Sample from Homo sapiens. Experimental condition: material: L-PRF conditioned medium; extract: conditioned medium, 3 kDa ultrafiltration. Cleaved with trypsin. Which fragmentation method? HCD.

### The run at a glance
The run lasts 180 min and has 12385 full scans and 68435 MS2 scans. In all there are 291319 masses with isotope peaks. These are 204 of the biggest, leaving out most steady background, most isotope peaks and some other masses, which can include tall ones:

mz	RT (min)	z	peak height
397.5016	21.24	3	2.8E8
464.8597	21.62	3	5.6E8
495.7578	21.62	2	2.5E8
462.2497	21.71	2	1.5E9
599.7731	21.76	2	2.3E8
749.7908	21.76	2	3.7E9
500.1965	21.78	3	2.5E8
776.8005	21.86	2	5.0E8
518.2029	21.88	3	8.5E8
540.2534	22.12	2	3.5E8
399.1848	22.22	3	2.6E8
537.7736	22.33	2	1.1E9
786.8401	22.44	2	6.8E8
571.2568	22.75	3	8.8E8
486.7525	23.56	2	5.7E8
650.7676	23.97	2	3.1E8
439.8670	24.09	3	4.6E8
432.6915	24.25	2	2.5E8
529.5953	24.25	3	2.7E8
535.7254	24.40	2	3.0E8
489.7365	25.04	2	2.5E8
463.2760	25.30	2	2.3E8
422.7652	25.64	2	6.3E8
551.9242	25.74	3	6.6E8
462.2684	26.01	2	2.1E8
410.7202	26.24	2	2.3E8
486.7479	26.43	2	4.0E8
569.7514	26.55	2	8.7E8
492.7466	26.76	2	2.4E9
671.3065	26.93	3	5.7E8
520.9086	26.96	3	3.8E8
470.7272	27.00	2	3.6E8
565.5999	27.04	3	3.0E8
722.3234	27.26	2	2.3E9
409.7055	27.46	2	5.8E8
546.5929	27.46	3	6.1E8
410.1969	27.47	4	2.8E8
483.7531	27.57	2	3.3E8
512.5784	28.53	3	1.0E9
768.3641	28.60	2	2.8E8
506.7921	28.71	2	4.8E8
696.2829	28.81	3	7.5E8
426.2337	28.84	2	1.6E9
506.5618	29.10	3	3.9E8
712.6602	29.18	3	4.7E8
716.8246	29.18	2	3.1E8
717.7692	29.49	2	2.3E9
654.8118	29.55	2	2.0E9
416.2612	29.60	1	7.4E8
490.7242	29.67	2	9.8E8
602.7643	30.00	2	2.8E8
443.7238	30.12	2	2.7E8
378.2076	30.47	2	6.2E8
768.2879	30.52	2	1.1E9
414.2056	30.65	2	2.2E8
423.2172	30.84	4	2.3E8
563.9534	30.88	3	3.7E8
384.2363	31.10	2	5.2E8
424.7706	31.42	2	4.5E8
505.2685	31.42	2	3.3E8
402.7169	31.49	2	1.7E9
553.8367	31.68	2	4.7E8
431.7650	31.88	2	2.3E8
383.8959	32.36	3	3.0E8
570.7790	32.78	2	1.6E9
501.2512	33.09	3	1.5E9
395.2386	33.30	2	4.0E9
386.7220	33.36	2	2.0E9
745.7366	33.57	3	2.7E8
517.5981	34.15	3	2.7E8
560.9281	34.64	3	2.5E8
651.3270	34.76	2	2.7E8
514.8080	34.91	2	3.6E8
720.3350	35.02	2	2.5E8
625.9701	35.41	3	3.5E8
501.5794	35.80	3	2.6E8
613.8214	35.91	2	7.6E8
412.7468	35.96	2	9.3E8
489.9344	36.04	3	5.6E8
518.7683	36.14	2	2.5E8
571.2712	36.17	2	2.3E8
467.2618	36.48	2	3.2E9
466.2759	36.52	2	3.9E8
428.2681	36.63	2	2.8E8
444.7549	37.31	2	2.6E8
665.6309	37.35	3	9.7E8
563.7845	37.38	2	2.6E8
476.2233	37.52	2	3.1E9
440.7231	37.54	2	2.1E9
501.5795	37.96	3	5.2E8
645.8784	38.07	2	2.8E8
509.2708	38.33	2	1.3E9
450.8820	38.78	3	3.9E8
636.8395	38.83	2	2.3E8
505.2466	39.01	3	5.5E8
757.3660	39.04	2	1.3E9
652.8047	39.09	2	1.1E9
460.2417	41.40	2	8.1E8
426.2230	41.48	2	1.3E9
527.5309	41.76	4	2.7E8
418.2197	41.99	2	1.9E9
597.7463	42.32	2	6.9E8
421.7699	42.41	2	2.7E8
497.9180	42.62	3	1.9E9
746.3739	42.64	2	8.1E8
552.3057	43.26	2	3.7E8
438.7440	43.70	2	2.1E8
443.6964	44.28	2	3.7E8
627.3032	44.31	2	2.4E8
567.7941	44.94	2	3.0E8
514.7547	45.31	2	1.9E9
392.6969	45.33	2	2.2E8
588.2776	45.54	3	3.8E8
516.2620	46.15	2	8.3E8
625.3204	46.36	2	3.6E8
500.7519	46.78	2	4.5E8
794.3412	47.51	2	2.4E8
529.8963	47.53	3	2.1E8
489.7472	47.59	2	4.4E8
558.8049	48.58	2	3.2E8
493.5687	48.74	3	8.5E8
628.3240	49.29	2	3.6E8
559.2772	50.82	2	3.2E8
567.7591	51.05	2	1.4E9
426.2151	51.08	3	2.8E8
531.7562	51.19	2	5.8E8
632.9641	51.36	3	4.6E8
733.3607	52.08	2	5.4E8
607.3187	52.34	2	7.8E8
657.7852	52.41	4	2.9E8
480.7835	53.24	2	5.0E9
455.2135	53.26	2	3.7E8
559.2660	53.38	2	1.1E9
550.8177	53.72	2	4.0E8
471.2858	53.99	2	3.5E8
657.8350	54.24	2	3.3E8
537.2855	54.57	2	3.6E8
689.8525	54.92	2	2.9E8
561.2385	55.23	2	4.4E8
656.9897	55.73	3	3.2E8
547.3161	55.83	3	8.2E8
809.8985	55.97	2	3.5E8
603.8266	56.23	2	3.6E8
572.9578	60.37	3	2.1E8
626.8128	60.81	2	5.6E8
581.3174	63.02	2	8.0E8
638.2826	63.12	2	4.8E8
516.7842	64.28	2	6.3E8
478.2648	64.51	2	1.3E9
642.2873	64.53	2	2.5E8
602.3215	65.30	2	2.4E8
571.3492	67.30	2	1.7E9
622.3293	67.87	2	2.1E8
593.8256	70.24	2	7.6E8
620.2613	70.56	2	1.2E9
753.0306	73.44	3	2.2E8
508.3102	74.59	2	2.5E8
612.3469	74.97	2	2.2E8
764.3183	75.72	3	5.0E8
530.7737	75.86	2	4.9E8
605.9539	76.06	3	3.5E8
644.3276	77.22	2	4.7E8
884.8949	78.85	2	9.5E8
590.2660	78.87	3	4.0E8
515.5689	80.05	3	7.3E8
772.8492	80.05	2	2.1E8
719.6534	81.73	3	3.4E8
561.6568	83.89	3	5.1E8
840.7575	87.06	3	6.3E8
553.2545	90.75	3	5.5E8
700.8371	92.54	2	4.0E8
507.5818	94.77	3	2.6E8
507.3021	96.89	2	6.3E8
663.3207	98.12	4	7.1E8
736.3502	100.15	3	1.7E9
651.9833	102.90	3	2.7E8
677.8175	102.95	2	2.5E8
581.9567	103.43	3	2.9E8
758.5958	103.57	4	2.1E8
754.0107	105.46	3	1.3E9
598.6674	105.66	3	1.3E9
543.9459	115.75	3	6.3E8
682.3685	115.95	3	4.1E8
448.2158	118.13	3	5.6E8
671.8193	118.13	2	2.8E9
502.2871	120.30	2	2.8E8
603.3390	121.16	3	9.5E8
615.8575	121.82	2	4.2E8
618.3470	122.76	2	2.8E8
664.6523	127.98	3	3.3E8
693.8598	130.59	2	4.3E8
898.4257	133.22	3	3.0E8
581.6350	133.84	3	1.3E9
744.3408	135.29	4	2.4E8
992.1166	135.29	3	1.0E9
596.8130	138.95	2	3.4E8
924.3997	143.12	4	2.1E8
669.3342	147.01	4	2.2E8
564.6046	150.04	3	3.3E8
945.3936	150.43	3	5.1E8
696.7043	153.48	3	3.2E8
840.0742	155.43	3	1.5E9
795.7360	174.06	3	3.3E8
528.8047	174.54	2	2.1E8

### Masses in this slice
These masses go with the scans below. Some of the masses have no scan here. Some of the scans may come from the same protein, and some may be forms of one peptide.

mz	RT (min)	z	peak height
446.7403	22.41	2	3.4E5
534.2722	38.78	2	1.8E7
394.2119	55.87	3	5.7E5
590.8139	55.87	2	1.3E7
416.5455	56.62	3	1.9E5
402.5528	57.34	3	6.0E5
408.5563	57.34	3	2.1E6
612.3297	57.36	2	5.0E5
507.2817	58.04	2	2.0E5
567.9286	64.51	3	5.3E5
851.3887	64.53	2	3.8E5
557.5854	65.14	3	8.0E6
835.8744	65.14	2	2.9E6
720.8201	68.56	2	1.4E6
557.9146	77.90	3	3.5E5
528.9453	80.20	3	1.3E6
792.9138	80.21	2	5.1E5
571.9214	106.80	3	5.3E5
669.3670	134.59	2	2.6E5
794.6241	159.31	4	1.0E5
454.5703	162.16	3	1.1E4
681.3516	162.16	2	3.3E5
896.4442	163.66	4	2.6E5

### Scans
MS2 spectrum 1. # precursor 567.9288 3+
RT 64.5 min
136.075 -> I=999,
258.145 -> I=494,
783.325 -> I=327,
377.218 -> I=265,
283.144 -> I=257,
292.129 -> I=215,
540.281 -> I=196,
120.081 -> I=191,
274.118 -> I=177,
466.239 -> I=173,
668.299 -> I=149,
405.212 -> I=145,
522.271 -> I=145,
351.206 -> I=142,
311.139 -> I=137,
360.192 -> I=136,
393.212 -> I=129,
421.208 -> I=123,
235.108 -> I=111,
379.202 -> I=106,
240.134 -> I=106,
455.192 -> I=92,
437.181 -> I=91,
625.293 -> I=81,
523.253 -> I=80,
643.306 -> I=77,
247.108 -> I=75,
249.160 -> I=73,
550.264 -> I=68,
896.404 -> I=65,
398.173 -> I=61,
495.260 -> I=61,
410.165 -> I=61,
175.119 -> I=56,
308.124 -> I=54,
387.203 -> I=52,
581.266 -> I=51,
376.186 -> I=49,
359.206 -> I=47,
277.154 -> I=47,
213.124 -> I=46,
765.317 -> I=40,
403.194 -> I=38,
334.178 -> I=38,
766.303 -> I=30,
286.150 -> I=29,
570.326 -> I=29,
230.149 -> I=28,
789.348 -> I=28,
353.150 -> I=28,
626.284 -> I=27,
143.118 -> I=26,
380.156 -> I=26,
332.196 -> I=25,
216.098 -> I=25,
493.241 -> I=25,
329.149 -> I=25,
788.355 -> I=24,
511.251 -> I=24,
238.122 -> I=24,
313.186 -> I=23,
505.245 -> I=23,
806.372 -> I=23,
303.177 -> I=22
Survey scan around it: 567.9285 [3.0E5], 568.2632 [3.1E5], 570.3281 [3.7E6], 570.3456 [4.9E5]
Possible sequences:
1) QALNTDYLDSDYQR, near certain, 99%
Annotated peaks:
175.12 → y1+
303.18 → y2+
466.24 → y3+
581.27 → y4+
668.30 → y5+
783.33 → y6+
896.40 → y7+
313.19 → b3+
643.31 → b6+
806.37 → b7+
286.15 → y2-NH3+
765.32 → y6-H2O+
766.30 → y6-NH3+
511.25 → b5-NH3+
625.29 → b6-H2O+
788.36 → b7-H2O+
136.08 → imm. Y

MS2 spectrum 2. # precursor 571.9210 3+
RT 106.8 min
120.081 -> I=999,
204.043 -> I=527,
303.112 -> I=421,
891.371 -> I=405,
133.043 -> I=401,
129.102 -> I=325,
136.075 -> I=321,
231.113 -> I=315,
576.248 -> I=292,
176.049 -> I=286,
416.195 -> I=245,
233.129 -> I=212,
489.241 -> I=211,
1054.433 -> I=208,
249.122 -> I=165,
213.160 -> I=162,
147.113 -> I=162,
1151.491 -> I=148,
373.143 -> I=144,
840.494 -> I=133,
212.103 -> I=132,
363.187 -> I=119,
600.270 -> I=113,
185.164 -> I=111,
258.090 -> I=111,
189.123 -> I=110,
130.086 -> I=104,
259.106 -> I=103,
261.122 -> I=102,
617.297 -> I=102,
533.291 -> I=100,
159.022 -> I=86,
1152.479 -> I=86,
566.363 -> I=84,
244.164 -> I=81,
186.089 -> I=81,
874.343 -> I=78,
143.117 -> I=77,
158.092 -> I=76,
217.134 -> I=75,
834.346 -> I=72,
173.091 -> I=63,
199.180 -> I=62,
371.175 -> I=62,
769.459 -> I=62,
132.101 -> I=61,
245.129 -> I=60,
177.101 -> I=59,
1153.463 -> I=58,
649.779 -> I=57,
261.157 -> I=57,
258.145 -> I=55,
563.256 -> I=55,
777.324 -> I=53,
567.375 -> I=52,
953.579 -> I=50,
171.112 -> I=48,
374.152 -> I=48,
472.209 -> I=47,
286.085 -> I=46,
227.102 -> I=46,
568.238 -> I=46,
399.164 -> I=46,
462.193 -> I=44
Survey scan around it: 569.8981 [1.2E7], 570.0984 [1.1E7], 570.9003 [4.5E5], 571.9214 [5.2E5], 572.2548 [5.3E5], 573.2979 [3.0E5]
Possible sequences:
1) [Carbamyl]-C[Carbamidomethyl]VLFPYGGC[Carbamidomethyl]QGNGNK, very likely, 90%
Annotated peaks:
147.11 → y1+
261.16 → y2+
489.24 → y5+
617.30 → y6+
777.32 → y7+
834.35 → y8+
891.37 → y9+
1054.43 → y10+
1151.49 → y11+
576.25 → y11++
649.78 → y12++
204.04 → b1+
303.11 → b2+
416.20 → b3+
563.26 → b4+
129.10 → y1-H2O+
130.09 → y1-NH3+
472.21 → y5-NH3+
600.27 → y6-NH3+
874.34 → y9-NH3+
176.05 → a1+
158.09 → int(QG-CO)
185.16 → int(VL-CO)
186.09 → int(QG)
213.16 → int(VL)
217.13 → int(FP-CO)
233.13 → int(PY-CO)
245.13 → int(FP)
261.12 → int(PY)
120.08 → imm. F
133.04 → imm. C(cam)
136.08 → imm. Y

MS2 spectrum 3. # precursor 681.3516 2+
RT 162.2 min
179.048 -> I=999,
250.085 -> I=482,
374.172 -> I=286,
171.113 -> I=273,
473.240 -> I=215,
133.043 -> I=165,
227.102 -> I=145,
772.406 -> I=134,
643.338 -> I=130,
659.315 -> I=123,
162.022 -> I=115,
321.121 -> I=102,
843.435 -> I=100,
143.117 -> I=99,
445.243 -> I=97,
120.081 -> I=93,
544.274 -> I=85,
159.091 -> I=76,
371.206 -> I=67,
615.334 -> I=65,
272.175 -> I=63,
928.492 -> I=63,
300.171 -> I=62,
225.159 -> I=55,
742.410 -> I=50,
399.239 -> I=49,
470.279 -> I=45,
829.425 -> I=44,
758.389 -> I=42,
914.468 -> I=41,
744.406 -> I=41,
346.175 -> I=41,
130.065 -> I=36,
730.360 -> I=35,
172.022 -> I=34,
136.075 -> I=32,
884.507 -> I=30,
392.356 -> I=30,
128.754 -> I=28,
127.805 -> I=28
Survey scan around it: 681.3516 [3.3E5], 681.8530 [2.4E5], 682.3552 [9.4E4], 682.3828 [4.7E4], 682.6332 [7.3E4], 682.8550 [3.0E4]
Possible sequences:
1) VAVPEFVWLAAC[Carbamidomethyl], near certain, 99%
Annotated peaks:
179.05 → y1+
250.09 → y2+
321.12 → y3+
171.11 → b2+
643.34 → b6+
742.41 → b7+
928.49 → b8+
143.12 → a2+
227.10 → int(PE)
272.18 → int(WL-CO)
300.17 → int(WL)
371.21 → int(WLA)
374.17 → int(PEF)
399.24 → int(VWL)
470.28 → int(VWLA)
473.24 → int(VPEF)
659.32 → int(PEFVW)
772.41 → int(PEFVWL)
120.08 → imm. F
133.04 → imm. C(cam)
159.09 → imm. W

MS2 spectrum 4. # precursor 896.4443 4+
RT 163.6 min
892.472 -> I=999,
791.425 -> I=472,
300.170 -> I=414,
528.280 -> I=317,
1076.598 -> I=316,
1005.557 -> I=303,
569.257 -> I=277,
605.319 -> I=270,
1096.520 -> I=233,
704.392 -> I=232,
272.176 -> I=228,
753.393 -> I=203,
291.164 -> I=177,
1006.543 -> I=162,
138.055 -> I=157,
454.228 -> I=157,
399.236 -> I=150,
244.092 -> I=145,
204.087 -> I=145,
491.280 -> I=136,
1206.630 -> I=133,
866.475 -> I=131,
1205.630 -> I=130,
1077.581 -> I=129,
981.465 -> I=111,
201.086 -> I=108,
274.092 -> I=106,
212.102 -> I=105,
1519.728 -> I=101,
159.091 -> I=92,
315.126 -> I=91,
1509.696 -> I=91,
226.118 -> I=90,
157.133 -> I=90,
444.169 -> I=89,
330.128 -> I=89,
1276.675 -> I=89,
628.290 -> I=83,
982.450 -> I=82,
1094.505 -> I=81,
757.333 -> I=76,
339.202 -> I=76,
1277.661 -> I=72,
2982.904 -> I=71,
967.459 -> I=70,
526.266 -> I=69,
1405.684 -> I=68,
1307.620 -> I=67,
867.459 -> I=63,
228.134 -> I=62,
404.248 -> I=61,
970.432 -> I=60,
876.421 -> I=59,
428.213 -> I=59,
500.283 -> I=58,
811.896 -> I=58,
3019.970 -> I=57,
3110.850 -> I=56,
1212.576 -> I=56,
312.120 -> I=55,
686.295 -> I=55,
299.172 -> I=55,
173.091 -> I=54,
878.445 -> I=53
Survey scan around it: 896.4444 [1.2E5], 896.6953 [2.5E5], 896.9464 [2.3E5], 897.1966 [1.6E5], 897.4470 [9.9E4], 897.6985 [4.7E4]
Possible sequences:
1) WLVEPQIDDPNSNLEEAINEAEAITSVNSLGSK, near certain, 99%
Annotated peaks:
291.16 → y3+
404.25 → y4+
491.28 → y5+
605.32 → y6+
704.39 → y7+
791.43 → y8+
892.47 → y9+
1005.56 → y10+
1076.60 → y11+
1205.63 → y12+
1276.68 → y13+
300.17 → b2+
399.24 → b3+
528.28 → b4+
753.39 → b6+
866.48 → b7+
1096.52 → b9+
1307.62 → b11+
1519.73 → y29-NH3++
272.18 → a2+
500.28 → a4+
173.09 → int(EA-CO)
201.09 → int(EA)
212.10 → int(PN)
226.12 → int(PQ)
228.13 → int(NL)
244.09 → int(NE)
299.17 → int(AIN)
312.12 → int(EEA-H2O)
315.13 → int(NEA)
330.13 → int(EEA)
339.20 → int(PQI)
428.21 → int(EAIN)
444.17 → int(NEAE)
454.23 → int(VEPQ)
569.26 → int(PQIDD)
159.09 → imm. W
1206.63 → y12+ iso1

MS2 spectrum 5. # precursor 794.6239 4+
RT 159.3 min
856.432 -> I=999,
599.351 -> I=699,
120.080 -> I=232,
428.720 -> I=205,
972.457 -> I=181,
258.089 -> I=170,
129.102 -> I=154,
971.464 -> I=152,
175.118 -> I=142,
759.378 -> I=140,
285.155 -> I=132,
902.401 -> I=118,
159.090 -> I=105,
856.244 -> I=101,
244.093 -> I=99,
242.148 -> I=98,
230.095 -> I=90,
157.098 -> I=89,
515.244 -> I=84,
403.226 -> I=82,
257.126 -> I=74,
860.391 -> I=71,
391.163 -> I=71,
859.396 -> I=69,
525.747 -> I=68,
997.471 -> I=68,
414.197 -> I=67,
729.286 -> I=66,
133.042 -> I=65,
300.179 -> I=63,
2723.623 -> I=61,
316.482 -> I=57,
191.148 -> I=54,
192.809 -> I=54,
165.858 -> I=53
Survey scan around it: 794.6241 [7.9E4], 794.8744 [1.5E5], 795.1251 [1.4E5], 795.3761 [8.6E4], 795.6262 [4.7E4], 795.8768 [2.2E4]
Possible sequences:
1) [Carbamyl]-LQETSNWLLSQQQADGSFQDPC[Carbamidomethyl]PVLDR, toss-up, 40%
2) another sequence or form, toss-up, 60%
Annotated peaks:
175.12 → y1+
403.23 → y3+
599.35 → y5+
300.18 → y5++
759.38 → y6+
856.43 → y7+
428.72 → y7++
971.46 → y8+
157.10 → b1+
285.16 → b2+
414.20 → b3+
515.24 → b4+
902.40 → b7+
997.47 → b8-H2O+
129.10 → a1+
230.10 → int(PC[Carbamidomethyl]-CO)
244.09 → int(QD)
257.13 → int(QQ)
258.09 → int(PC[Carbamidomethyl])
391.16 → int(FQD)
120.08 → imm. F
133.04 → imm. C(cam)
159.09 → imm. W

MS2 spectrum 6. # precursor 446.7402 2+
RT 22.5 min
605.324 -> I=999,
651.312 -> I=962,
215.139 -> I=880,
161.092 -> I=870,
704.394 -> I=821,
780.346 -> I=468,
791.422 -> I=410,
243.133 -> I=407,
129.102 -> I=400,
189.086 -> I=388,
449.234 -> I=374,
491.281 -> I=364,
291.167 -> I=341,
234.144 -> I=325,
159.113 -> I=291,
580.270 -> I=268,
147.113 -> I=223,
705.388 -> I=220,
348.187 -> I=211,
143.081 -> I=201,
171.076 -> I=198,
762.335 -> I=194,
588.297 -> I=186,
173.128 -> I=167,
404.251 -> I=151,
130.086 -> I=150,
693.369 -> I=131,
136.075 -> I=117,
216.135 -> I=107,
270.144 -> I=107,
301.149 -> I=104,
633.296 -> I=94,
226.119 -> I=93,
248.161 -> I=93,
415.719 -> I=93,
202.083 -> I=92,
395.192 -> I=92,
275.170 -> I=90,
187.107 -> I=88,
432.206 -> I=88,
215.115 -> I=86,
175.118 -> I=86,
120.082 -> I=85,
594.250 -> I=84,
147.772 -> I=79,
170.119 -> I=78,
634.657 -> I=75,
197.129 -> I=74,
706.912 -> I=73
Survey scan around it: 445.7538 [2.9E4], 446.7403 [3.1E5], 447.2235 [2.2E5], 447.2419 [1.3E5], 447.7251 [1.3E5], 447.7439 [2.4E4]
Compared with scan 4, the neutral mass is about 2690.28 Da lighter. Recurring here: that scan's y3+, y4+, y5+, y6+, y7+ and y8+.
Possible sequences:
1) TSVNSLGSK, near certain, 99%
Annotated peaks:
147.11 → y1+
234.14 → y2+
291.17 → y3+
404.25 → y4+
491.28 → y5+
605.32 → y6+
704.39 → y7+
791.42 → y8+
189.09 → b2+
129.10 → y1-H2O+
130.09 → y1-NH3+
216.14 → y2-H2O+
588.30 → y6-NH3+
171.08 → b2-H2O+
270.14 → b3-H2O+
161.09 → a2+
159.11 → int(SV-CO)
187.11 → int(SV)
202.08 → int(NS)
301.15 → int(SVN)

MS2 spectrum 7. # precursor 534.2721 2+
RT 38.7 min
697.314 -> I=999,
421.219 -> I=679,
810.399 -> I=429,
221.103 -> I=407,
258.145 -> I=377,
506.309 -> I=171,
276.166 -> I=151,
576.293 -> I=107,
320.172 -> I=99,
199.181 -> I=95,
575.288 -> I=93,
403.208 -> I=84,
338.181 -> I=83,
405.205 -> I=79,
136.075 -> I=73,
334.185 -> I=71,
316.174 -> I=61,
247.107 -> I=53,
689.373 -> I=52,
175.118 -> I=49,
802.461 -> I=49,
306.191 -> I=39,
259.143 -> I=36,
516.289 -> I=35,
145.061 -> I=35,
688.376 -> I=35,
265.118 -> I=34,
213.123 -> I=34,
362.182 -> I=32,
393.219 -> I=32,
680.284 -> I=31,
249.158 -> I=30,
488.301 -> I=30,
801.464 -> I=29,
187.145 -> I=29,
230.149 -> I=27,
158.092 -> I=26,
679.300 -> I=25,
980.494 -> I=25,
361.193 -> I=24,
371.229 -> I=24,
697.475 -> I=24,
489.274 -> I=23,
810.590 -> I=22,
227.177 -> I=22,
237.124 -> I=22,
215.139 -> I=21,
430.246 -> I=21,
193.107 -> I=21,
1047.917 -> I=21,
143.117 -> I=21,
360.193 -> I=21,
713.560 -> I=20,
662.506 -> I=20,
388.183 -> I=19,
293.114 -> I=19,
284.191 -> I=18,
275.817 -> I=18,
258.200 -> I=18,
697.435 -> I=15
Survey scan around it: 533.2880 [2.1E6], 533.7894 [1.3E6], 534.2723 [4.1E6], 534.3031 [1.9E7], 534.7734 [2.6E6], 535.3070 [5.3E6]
Possible sequences:
1) SGLIYEETR, near certain, 99%
Annotated peaks:
175.12 → y1+
276.17 → y2+
405.21 → y3+
697.31 → y5+
810.40 → y6+
980.49 → y8+
145.06 → b2+
258.15 → b3+
371.23 → b4+
158.09 → y1-NH3+
259.14 → y2-NH3+
388.18 → y3-NH3+
679.30 → y5-H2O+
680.28 → y5-NH3+
230.15 → a3+
199.18 → int(LI-CO)
227.18 → int(LI)
265.12 → int(YE-CO)
293.11 → int(YE)
136.08 → imm. Y

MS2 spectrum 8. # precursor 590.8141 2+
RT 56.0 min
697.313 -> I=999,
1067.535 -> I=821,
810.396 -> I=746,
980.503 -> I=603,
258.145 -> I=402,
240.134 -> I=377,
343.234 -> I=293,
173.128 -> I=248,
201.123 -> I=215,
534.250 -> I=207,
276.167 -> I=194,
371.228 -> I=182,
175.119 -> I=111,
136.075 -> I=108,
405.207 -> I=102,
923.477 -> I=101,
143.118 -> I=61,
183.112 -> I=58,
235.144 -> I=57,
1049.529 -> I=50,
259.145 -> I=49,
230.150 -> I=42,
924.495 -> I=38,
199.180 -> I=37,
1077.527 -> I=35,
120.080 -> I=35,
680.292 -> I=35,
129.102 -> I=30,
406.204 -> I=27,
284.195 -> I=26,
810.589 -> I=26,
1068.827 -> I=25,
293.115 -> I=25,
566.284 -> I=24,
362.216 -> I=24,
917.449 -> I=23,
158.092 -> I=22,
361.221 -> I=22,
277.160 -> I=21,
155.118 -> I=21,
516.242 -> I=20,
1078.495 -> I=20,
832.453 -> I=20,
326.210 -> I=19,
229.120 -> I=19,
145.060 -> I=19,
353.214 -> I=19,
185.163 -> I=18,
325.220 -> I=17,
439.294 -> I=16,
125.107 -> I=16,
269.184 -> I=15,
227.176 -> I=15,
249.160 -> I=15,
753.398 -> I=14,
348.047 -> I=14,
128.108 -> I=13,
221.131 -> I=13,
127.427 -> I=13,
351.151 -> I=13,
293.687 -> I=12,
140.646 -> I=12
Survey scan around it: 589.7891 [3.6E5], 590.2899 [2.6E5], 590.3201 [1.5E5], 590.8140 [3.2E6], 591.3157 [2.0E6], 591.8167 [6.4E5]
Relative to scan 7, the neutral mass is about 113.08 Da heavier. Shared peaks include that scan's y1+, y2+, y3+, y5+, y6+ and y8+. Shifted by that mass: that scan's b2+ to 258.15 (b3+ here), b3+ to 371.23 (b4+ here).
Possible sequences:
1) ISGLIYEETR, near certain, 99%
Annotated peaks:
175.12 → y1+
276.17 → y2+
405.21 → y3+
534.25 → y4+
697.31 → y5+
810.40 → y6+
923.48 → y7+
980.50 → y8+
1067.54 → y9+
201.12 → b2+
258.15 → b3+
371.23 → b4+
158.09 → y1-NH3+
516.24 → y4-H2O+
680.29 → y5-NH3+
1049.53 → y9-H2O+
183.11 → b2-H2O+
240.13 → b3-H2O+
353.21 → b4-H2O+
173.13 → a2+
230.15 → a3+
343.23 → a4+
145.06 → int(SG)
199.18 → int(LI-CO)
227.18 → int(LI)
284.20 → int(GLI)
293.12 → int(YE)
136.08 → imm. Y

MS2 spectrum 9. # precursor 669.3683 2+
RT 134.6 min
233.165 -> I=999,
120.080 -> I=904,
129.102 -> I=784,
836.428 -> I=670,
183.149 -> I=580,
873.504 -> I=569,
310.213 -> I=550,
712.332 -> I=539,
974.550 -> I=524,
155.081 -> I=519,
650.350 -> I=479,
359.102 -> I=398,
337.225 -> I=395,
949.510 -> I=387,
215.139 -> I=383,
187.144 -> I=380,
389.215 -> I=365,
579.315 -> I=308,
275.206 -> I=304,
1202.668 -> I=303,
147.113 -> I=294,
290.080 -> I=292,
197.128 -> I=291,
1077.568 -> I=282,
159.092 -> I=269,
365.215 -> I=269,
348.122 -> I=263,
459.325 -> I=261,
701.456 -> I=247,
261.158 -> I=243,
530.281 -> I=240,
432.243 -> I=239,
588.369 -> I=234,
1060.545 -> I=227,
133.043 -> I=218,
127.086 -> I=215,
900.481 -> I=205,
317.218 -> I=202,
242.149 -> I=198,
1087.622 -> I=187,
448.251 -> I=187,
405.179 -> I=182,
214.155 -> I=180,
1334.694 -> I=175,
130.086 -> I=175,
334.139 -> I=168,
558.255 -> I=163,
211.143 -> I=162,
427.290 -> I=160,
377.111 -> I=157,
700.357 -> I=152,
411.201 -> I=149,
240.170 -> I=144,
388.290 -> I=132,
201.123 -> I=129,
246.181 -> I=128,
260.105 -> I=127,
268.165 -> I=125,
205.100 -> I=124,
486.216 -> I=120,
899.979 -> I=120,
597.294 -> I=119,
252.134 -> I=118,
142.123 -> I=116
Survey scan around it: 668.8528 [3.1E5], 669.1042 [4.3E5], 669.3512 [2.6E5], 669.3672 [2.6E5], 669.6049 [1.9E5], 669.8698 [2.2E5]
Possible sequences:
1) FIQLWAFDAVK, near certain, 99%
Annotated peaks:
147.11 → y1+
246.18 → y2+
317.22 → y3+
432.24 → y4+
579.32 → y5+
650.35 → y6+
836.43 → y7+
949.51 → y8+
1077.57 → y9+
261.16 → b2+
389.22 → b3+
129.10 → y1-H2O+
130.09 → y1-NH3+
1060.55 → y9-NH3+
530.28 → y9-H2O++
233.17 → a2+
334.14 → int(AFD)
405.18 → int(AFDA)
120.08 → imm. F
159.09 → imm. W

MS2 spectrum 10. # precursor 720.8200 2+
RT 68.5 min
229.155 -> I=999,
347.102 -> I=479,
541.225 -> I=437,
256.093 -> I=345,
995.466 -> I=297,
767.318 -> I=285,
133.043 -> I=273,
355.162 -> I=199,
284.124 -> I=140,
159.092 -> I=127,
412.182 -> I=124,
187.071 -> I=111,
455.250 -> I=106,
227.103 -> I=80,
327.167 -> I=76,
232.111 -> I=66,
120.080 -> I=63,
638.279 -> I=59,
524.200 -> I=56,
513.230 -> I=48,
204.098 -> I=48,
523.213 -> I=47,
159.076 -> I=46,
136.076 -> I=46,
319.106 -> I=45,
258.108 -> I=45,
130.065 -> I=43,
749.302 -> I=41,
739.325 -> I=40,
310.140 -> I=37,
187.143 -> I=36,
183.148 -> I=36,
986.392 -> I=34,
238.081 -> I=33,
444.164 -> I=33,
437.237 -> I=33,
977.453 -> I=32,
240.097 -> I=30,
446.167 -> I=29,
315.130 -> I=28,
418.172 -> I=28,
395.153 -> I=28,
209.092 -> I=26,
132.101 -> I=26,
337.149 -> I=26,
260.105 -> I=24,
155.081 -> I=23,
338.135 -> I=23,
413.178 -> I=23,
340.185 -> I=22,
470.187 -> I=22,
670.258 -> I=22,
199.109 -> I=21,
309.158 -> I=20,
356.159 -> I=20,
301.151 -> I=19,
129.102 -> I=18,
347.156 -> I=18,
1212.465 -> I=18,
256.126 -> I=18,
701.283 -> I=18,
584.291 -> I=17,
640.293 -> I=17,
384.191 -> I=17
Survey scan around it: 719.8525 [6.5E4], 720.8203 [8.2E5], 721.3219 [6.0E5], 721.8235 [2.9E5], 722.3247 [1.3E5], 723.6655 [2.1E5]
Possible sequences:
1) GEC[Carbamidomethyl]VPGEQEPEPI, near certain, 99%
Annotated peaks:
132.10 → y1+
229.16 → y2+
455.25 → y4+
584.29 → y5+
995.47 → y9+
187.07 → b2+
347.10 → b3+
446.17 → b4+
986.39 → b9+
1212.47 → b11+
340.19 → y3-H2O+
437.24 → y4-H2O+
977.45 → y9-H2O+
159.08 → a2+
319.11 → a3+
418.17 → a4+
155.08 → int(PG)
199.11 → int(EP-CO)
209.09 → int(EP-H2O)
227.10 → int(EP)
232.11 → int(C[Carbamidomethyl]V-CO)
240.10 → int(EQ-H2O)
258.11 → int(EQ)
260.11 → int(C[Carbamidomethyl]V)
284.12 → int(PGE)
315.13 → int(GEQ)
337.15 → int(QEP-H2O)
355.16 → int(QEP)
412.18 → int(PGEQ)
541.23 → int(PGEQE)
638.28 → int(PGEQEP)
133.04 → imm. C(cam)

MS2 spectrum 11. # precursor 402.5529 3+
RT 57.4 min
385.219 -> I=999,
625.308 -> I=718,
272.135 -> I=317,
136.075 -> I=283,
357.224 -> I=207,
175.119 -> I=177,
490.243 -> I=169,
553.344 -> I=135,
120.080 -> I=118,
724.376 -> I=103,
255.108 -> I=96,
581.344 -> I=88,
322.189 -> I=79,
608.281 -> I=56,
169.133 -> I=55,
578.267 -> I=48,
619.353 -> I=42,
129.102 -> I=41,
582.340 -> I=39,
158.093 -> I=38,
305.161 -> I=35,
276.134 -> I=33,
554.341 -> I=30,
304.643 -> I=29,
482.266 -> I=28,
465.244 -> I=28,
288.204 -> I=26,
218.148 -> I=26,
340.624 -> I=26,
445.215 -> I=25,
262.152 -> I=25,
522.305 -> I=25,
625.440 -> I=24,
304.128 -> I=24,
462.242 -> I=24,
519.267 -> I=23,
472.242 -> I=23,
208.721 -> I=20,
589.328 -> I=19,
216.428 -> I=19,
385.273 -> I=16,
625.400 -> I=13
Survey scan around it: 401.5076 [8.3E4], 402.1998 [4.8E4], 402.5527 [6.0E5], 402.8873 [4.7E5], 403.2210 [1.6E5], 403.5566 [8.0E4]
Possible sequences:
1) DRIPVYS[Dehydrated]AFR, very likely, 90%
Annotated peaks:
175.12 → y1+
322.19 → y2+
462.24 → y4+
625.31 → y5+
724.38 → y6+
272.14 → b2+
385.22 → b3+
482.27 → b4+
581.34 → b5+
158.09 → y1-NH3+
305.16 → y2-NH3+
445.22 → y4-NH3+
608.28 → y5-NH3+
304.64 → y5-NH3++
255.11 → b2-NH3+
465.24 → b4-NH3+
357.22 → a3+
553.34 → a5+
304.13 → int(YS[Dehydrated]A)
120.08 → imm. F
136.08 → imm. Y

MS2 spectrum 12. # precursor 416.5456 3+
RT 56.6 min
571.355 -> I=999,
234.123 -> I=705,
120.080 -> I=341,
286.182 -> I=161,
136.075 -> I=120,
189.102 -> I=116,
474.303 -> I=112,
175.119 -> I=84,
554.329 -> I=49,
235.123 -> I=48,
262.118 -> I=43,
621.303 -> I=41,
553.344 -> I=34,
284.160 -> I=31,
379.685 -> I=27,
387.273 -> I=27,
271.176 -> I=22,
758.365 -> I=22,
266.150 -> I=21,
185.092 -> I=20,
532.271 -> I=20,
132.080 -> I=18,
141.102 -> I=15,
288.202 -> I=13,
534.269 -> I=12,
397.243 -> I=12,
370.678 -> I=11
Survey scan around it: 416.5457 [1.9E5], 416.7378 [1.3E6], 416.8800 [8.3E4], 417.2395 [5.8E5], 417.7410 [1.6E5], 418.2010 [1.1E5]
Possible sequences:
1) YVNLHSLMDR, very likely, 85%
2) another sequence or form, long shot, 15%
Annotated peaks:
175.12 → y1+
534.27 → y4+
621.30 → y5+
758.37 → y6+
379.69 → y6++
370.68 → y6-H2O++
136.08 → imm. Y

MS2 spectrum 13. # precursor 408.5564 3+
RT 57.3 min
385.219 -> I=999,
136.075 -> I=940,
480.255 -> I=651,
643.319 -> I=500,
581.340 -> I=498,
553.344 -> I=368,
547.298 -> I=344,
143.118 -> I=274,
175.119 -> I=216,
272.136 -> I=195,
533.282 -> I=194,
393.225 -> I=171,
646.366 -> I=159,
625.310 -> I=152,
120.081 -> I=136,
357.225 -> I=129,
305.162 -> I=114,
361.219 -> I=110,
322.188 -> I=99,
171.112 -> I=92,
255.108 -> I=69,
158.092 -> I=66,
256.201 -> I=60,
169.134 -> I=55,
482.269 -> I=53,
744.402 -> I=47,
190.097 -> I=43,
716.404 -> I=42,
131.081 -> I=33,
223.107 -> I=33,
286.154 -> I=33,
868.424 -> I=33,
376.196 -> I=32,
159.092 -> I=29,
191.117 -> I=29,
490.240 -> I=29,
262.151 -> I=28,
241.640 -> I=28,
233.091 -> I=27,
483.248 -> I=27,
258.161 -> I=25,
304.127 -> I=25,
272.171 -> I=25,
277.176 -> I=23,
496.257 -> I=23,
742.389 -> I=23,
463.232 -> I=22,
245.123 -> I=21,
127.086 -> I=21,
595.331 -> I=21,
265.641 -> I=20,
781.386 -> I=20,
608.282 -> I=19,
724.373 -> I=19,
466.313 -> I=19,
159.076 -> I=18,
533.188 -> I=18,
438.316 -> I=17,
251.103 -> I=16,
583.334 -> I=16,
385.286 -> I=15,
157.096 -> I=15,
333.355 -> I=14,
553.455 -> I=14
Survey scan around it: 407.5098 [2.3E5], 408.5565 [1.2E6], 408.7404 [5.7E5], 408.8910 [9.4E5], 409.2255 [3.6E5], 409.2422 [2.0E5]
Relative to scan 11, the neutral mass is about 18.01 Da heavier. Recurring here: scan 11's b2+, b3+, b4+, b5+, y1+ and y2+. Shifted by that mass: that scan's y4+ to 480.26, y5+ to 643.32, y6+ to 742.39.
Possible sequences:
1) DRIPVYSAFR, near certain, 99%
Annotated peaks:
175.12 → y1+
322.19 → y2+
393.23 → y3+
480.26 → y4+
643.32 → y5+
742.39 → y6+
272.14 → b2+
385.22 → b3+
482.27 → b4+
241.64 → b4++
581.34 → b5+
744.40 → b6+
158.09 → y1-NH3+
305.16 → y2-NH3+
376.20 → y3-NH3+
463.23 → y4-NH3+
625.31 → y5-H2O+
724.37 → y6-H2O+
255.11 → b2-NH3+
357.23 → a3+
553.34 → a5+
716.40 → a6+
131.08 → int(SA-CO)
159.08 → int(SA)
223.11 → int(YS-CO)
233.09 → int(YS-H2O)
251.10 → int(YS)
466.31 → int(RIPV)
120.08 → imm. F
136.08 → imm. Y

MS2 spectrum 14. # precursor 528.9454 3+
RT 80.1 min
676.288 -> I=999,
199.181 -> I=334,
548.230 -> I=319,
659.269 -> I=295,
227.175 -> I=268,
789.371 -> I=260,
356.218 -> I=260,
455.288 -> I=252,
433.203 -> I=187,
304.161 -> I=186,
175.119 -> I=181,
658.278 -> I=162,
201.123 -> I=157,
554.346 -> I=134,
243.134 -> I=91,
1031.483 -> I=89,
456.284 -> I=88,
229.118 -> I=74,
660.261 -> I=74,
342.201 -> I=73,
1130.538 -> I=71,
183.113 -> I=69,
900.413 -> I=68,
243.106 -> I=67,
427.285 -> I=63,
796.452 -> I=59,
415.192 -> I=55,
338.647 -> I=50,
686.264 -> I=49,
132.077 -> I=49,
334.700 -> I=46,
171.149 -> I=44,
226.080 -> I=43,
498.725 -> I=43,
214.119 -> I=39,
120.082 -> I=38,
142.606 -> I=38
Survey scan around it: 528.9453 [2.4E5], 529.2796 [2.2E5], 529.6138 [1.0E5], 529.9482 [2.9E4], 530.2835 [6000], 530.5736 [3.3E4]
Possible sequences:
1) ILEVVNQIQDEER, near certain, 99%
Annotated peaks:
175.12 → y1+
304.16 → y2+
433.20 → y3+
548.23 → y4+
676.29 → y5+
338.65 → y5++
789.37 → y6+
1031.48 → y8+
1130.54 → y9+
227.18 → b2+
356.22 → b3+
455.29 → b4+
554.35 → b5+
796.45 → b7+
415.19 → y3-H2O+
658.28 → y5-H2O+
659.27 → y5-NH3+
900.41 → y7-NH3+
199.18 → a2+
201.12 → int(EV-CO)
214.12 → int(VN)
229.12 → int(EV)
243.11 → int(NQ)
243.13 → int(LE)
342.20 → int(LEV)

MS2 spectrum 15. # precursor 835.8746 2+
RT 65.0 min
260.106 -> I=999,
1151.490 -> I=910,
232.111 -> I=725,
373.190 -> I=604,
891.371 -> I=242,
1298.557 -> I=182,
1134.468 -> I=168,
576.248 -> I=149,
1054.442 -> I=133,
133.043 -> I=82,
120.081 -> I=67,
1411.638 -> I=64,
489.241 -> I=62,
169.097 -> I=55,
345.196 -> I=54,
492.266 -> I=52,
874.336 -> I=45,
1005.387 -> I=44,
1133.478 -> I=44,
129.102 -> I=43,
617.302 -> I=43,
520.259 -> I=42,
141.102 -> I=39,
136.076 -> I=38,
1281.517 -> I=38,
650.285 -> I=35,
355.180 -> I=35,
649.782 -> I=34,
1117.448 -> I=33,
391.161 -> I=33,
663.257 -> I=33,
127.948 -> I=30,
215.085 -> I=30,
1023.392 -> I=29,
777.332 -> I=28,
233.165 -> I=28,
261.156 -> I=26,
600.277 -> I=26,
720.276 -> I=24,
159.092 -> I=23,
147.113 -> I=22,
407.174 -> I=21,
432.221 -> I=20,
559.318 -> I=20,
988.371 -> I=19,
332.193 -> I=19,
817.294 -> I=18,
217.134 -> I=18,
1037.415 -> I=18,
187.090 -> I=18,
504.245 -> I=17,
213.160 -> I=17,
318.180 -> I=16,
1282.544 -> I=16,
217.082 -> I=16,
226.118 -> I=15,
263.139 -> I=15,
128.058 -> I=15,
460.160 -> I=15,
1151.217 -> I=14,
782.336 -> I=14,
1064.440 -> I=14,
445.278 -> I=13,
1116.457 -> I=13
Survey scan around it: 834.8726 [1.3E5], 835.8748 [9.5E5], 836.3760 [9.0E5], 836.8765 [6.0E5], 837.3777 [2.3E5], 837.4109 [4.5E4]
Relative to scan 2, the neutral mass is about 43.01 Da lighter. Recurring here: that scan's y1+, y2+, y5+, y7+, y9+, y11+, y11++ and y12++. Shifted by that mass: that scan's b2+ to 260.11, b3+ to 373.19, b4+ to 520.26.
Possible sequences:
1) C[Carbamidomethyl]VLFPYGGC[Carbamidomethyl]QGNGNK, near certain, 99%
Annotated peaks:
147.11 → y1+
261.16 → y2+
318.18 → y3+
432.22 → y4+
489.24 → y5+
777.33 → y7+
891.37 → y9+
1151.49 → y11+
576.25 → y11++
1298.56 → y12+
649.78 → y12++
1411.64 → y13+
260.11 → b2+
373.19 → b3+
520.26 → b4+
1054.44 → b9+
129.10 → y1-H2O+
600.28 → y6-NH3+
1037.42 → y10-NH3+
1134.47 → y11-NH3+
355.18 → b3-H2O+
133.04 → a1+
232.11 → a2+
345.20 → a3+
492.27 → a4+
213.16 → int(VL)
460.16 → int(C[Carbamidomethyl]QGN)
663.26 → int(PYGGC[Carbamidomethyl]Q)
120.08 → imm. F
136.08 → imm. Y
650.29 → y12++ iso1

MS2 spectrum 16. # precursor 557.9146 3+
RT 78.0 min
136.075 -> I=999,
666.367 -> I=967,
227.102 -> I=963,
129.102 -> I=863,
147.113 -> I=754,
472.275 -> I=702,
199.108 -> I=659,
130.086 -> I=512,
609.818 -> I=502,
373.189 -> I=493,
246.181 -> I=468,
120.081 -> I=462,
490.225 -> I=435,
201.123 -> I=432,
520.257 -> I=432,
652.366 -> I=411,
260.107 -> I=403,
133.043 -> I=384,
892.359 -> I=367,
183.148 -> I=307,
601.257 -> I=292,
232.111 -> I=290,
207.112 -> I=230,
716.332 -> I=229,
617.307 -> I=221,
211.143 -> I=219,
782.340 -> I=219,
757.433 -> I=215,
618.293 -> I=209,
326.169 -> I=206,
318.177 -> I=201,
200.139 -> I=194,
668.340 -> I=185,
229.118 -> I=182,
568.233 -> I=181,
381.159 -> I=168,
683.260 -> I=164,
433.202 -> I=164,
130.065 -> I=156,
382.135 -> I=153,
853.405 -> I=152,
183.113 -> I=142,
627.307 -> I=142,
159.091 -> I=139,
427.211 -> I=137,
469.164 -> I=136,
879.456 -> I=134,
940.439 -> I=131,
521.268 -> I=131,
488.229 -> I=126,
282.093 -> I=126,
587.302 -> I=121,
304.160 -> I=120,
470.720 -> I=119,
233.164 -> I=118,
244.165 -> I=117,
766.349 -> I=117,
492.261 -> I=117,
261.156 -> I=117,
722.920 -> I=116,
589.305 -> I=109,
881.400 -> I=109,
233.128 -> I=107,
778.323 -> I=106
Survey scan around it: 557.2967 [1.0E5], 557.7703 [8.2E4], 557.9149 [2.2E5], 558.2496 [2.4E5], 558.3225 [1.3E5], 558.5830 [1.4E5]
Compared with scan 15, this peptide measures about 0.99 Da heavier. Recurring here: scan 15's b2+, b3+, b4+, y1+, y2+ and y3+. Moved by the same mass: that scan's y4+ to 433.20, y5+ to 490.23, y7+ to 778.32, y9+ to 892.36.
Possible sequences:
1) C[Carbamidomethyl]VLFPYGGC[Carbamidomethyl]QGN[Deamidated]GNK, near certain, 98%
Annotated peaks:
147.11 → y1+
261.16 → y2+
318.18 → y3+
433.20 → y4+
490.23 → y5+
618.29 → y6+
778.32 → y7+
892.36 → y9+
260.11 → b2+
373.19 → b3+
520.26 → b4+
617.31 → b5+
129.10 → y1-H2O+
130.09 → y1-NH3+
601.26 → y6-NH3+
568.23 → y11-NH3++
133.04 → a1+
232.11 → a2+
492.26 → a4+
120.08 → imm. F
136.08 → imm. Y

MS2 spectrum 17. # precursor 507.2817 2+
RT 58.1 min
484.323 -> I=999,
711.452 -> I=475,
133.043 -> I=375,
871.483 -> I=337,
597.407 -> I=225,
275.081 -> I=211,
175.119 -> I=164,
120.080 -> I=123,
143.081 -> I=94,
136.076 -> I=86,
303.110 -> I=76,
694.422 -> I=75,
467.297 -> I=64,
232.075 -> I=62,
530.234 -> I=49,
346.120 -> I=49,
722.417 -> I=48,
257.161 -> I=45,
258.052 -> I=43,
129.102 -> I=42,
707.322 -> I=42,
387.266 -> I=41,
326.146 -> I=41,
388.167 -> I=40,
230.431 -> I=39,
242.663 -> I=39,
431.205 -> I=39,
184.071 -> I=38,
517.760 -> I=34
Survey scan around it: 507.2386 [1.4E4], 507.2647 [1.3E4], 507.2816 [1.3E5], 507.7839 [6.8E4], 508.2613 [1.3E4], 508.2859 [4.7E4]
Possible sequences:
1) AAC[Carbamidomethyl]NLPIVR, near certain, 99%
Annotated peaks:
175.12 → y1+
387.27 → y3+
484.32 → y4+
242.66 → y4++
597.41 → y5+
711.45 → y6+
871.48 → y7+
143.08 → b2+
303.11 → b3+
530.23 → b5+
257.16 → y2-NH3+
467.30 → y4-NH3+
694.42 → y6-NH3+
232.08 → int(AC[Carbamidomethyl])
275.08 → int(C[Carbamidomethyl]N)
388.17 → int(C[Carbamidomethyl]NL)
133.04 → imm. C(cam)

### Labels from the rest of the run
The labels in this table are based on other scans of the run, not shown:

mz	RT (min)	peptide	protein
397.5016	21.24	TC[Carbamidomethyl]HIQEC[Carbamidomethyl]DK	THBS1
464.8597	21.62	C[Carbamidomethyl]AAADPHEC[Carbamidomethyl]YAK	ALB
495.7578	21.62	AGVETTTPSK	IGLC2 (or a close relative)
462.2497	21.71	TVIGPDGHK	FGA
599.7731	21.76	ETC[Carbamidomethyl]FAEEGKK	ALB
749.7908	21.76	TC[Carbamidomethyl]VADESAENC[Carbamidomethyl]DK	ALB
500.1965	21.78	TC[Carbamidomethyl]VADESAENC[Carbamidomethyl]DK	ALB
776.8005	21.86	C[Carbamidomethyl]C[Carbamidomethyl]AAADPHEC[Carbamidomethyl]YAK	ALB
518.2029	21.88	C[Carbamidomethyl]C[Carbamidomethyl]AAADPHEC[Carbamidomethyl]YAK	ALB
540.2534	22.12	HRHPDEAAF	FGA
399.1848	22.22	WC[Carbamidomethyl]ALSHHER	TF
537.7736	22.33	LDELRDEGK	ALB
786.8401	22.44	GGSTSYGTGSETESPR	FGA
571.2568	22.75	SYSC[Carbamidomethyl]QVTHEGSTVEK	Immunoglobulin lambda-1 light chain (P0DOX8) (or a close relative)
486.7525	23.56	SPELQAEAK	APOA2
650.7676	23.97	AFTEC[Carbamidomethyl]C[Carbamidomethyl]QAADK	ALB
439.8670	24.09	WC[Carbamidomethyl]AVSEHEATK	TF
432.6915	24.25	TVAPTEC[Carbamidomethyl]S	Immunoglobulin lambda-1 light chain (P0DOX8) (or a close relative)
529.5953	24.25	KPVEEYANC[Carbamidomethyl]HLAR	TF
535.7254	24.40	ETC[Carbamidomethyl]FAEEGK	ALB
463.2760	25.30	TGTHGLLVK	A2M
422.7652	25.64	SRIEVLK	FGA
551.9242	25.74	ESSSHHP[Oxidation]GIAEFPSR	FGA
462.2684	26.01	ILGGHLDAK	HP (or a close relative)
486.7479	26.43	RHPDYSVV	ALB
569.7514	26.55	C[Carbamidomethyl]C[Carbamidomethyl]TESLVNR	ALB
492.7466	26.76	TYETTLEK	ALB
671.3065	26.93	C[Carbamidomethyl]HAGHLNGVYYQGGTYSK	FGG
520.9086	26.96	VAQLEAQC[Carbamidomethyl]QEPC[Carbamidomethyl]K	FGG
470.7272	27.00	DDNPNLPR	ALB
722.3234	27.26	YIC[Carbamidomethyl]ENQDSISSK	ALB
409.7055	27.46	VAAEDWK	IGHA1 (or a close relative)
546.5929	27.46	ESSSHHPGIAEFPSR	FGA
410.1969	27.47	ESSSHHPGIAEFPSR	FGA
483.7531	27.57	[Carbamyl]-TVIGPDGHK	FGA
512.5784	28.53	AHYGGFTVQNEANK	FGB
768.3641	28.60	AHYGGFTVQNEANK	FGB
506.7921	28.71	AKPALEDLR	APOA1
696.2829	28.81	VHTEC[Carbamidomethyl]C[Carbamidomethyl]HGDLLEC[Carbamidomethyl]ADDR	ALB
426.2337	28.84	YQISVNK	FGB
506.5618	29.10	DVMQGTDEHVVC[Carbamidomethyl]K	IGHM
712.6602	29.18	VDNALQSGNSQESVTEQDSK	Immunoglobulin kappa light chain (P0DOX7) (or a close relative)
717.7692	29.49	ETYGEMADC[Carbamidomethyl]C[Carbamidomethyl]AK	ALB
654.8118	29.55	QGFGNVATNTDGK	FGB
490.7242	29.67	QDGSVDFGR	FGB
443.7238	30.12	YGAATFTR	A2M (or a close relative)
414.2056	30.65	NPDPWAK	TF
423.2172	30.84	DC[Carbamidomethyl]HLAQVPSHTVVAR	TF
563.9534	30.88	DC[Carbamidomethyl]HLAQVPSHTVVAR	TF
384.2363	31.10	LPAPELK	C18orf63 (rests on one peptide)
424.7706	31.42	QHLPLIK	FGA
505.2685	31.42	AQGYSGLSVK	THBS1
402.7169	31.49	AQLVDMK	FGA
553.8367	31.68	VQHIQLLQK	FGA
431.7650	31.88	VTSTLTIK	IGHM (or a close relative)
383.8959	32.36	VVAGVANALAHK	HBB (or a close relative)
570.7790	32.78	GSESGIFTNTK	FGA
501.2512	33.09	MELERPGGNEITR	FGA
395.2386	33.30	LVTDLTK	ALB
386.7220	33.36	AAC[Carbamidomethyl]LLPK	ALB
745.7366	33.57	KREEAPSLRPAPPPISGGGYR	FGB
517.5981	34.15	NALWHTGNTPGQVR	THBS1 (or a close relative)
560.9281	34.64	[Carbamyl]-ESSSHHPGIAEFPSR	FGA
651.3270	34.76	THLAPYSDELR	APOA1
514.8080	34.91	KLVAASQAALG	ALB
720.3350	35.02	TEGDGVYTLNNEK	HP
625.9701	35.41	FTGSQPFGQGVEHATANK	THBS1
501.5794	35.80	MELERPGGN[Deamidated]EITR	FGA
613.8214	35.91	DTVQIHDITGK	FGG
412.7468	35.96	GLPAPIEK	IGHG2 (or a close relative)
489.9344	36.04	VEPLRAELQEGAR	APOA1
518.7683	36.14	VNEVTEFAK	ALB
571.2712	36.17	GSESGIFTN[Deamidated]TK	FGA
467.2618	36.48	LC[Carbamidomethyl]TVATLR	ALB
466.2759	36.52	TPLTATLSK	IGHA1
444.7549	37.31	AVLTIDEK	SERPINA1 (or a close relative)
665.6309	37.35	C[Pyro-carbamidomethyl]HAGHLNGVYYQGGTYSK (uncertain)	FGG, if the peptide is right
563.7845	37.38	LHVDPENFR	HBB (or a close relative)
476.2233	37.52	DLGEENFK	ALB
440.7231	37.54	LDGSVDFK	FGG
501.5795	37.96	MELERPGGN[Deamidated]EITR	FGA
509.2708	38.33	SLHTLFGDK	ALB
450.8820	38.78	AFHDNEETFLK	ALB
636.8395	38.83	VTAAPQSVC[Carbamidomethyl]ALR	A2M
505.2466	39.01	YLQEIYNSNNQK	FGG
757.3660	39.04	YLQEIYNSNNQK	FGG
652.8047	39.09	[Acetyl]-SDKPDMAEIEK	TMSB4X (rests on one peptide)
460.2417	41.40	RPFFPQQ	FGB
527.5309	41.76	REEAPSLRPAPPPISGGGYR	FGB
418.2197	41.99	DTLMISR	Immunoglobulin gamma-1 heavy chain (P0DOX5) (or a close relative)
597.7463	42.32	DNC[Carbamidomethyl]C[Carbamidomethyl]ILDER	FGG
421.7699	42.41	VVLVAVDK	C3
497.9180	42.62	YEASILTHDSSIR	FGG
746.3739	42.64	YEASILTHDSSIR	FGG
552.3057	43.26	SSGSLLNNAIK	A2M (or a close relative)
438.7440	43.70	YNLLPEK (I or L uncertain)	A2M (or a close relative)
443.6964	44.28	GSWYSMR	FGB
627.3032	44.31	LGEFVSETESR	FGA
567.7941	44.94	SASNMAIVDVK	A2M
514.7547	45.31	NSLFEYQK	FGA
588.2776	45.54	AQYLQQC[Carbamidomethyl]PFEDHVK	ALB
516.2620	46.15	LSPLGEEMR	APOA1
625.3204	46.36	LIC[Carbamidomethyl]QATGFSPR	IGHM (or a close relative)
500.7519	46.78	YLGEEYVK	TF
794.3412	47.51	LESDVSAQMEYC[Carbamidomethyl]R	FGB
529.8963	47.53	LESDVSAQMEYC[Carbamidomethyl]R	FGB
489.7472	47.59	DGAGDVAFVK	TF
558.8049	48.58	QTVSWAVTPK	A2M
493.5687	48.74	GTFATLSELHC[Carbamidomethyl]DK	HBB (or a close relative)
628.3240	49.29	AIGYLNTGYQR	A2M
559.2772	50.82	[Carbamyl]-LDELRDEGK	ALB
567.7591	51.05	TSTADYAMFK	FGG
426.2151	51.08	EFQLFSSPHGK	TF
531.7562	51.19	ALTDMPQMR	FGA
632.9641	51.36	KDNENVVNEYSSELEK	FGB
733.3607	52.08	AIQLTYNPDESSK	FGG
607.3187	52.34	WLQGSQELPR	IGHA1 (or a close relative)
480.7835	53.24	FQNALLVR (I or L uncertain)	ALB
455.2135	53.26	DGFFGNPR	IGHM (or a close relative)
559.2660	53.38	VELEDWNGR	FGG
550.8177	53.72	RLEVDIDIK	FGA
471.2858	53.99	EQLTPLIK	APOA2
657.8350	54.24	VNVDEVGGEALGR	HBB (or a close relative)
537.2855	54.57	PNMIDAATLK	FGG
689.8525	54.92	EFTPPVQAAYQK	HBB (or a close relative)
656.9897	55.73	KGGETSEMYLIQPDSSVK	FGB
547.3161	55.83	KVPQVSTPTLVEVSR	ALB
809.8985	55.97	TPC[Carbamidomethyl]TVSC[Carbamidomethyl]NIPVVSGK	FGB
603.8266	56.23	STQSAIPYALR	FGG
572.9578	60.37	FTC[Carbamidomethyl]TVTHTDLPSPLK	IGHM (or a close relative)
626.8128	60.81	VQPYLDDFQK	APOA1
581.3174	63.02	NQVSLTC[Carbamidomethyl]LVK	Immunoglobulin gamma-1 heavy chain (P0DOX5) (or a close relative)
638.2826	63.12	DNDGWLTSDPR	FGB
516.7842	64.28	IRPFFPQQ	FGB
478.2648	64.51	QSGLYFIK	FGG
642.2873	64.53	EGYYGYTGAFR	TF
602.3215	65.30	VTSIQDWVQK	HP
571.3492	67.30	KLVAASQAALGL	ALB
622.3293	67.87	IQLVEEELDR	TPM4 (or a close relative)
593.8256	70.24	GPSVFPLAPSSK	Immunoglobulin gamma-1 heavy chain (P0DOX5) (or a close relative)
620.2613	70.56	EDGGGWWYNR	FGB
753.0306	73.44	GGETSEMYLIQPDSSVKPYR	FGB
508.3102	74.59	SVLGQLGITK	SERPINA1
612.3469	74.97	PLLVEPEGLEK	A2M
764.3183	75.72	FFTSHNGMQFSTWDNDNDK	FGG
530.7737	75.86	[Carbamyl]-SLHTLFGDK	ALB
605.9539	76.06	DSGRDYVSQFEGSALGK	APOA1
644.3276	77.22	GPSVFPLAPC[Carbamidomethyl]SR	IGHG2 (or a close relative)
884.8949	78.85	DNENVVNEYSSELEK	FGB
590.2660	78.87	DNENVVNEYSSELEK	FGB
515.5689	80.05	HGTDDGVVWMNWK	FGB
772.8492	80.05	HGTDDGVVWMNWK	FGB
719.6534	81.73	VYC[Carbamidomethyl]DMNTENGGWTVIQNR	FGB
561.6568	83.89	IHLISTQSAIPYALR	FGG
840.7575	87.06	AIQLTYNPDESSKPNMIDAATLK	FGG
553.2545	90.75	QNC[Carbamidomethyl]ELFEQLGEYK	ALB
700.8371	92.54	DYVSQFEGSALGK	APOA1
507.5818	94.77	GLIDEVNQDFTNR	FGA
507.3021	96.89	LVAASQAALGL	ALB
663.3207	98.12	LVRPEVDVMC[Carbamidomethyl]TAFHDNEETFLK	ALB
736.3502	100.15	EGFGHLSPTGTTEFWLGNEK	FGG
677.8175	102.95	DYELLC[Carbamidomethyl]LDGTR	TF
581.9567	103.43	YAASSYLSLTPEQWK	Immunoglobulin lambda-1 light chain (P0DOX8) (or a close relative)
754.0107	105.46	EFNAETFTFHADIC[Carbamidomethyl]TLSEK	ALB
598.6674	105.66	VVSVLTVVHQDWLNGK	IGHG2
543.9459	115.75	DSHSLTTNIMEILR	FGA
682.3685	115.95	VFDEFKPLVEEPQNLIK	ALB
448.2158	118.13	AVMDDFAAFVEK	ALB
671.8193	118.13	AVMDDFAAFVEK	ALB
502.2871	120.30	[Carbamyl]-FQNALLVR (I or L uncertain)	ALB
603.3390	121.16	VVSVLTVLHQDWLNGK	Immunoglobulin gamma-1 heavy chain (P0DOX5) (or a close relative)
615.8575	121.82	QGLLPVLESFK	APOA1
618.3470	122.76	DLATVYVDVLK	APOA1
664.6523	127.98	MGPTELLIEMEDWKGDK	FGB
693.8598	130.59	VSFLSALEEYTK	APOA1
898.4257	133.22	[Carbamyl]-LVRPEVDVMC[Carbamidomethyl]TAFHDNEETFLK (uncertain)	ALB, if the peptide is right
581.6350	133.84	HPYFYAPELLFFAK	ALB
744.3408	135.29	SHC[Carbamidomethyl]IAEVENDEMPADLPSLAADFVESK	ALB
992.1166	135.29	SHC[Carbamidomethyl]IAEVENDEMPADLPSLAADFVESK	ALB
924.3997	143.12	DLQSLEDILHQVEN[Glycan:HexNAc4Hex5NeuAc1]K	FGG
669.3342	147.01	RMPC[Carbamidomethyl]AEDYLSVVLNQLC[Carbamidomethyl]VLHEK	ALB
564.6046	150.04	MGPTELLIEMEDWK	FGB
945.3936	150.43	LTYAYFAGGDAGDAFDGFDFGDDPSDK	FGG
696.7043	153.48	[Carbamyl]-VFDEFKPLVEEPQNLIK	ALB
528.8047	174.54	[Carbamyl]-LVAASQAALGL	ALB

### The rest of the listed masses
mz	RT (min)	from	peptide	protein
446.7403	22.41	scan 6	TSVNSLGSK	ENDOD1
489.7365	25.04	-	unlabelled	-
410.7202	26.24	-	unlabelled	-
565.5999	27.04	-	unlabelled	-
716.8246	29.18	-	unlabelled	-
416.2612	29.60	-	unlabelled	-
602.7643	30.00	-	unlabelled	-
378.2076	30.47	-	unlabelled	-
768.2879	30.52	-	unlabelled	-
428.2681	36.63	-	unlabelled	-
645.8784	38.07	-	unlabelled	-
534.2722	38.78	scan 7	SGLIYEETR	H4C1
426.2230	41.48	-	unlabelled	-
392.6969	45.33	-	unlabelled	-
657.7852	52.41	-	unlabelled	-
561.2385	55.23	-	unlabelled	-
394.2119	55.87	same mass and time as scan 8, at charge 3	ISGLIYEETR	H4C1
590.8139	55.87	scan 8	ISGLIYEETR	H4C1
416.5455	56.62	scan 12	YVNLHSLMDR	ENDOD1
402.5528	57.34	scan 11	DRIPVYS[Dehydrated]AFR	ENDOD1
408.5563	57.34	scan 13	DRIPVYSAFR	ENDOD1
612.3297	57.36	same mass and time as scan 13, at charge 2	DRIPVYSAFR	ENDOD1
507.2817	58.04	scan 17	AAC[Carbamidomethyl]NLPIVR	AMBP
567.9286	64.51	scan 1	QALNTDYLDSDYQR	ENDOD1
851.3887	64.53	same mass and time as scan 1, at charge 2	QALNTDYLDSDYQR	ENDOD1
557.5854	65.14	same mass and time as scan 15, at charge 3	C[Carbamidomethyl]VLFPYGGC[Carbamidomethyl]QGNGNK	AMBP
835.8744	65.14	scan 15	C[Carbamidomethyl]VLFPYGGC[Carbamidomethyl]QGNGNK	AMBP
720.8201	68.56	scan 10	GEC[Carbamidomethyl]VPGEQEPEPI	AMBP
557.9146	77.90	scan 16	C[Carbamidomethyl]VLFPYGGC[Carbamidomethyl]QGN[Deamidated]GNK	AMBP
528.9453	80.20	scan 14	ILEVVNQIQDEER	ENDOD1
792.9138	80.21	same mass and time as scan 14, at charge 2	ILEVVNQIQDEER	ENDOD1
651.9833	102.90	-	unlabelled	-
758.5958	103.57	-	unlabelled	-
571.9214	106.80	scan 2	[Carbamyl]-C[Carbamidomethyl]VLFPYGGC[Carbamidomethyl]QGNGNK	AMBP
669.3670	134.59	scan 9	FIQLWAFDAVK	AMBP
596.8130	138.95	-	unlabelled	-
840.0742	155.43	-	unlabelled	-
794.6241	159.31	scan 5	[Carbamyl]-LQETSNWLLSQQQADGSFQDPC[Carbamidomethyl]PVLDR (only a guess)	C4A, if the peptide is right
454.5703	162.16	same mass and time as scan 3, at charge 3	VAVPEFVWLAAC[Carbamidomethyl]	ENDOD1
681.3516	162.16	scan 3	VAVPEFVWLAAC[Carbamidomethyl]	ENDOD1
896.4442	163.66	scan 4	WLVEPQIDDPNSNLEEAINEAEAITSVNSLGSK	ENDOD1
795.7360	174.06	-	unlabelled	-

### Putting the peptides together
- Scans 1, 3, 4, 6, 11, 12, 13 and 14: 7 peptides of Endonuclease domain-containing 1 protein (ENDOD1, O94919). These scans cover residues 73-82, 95-141, 175-184, 213-224 and 282-294 of its 500 residues.
- Scans 2, 9, 10, 15, 16 and 17: 4 peptides of Protein AMBP (AMBP, P02760). These scans cover residues 186-198, 285-293, 299-309 and 312-326 of its 352 residues.
- Scans 7 and 8: 2 peptides of Histone H4 (H4C1, P62805). These scans cover residues 47-56 of its 103 residues.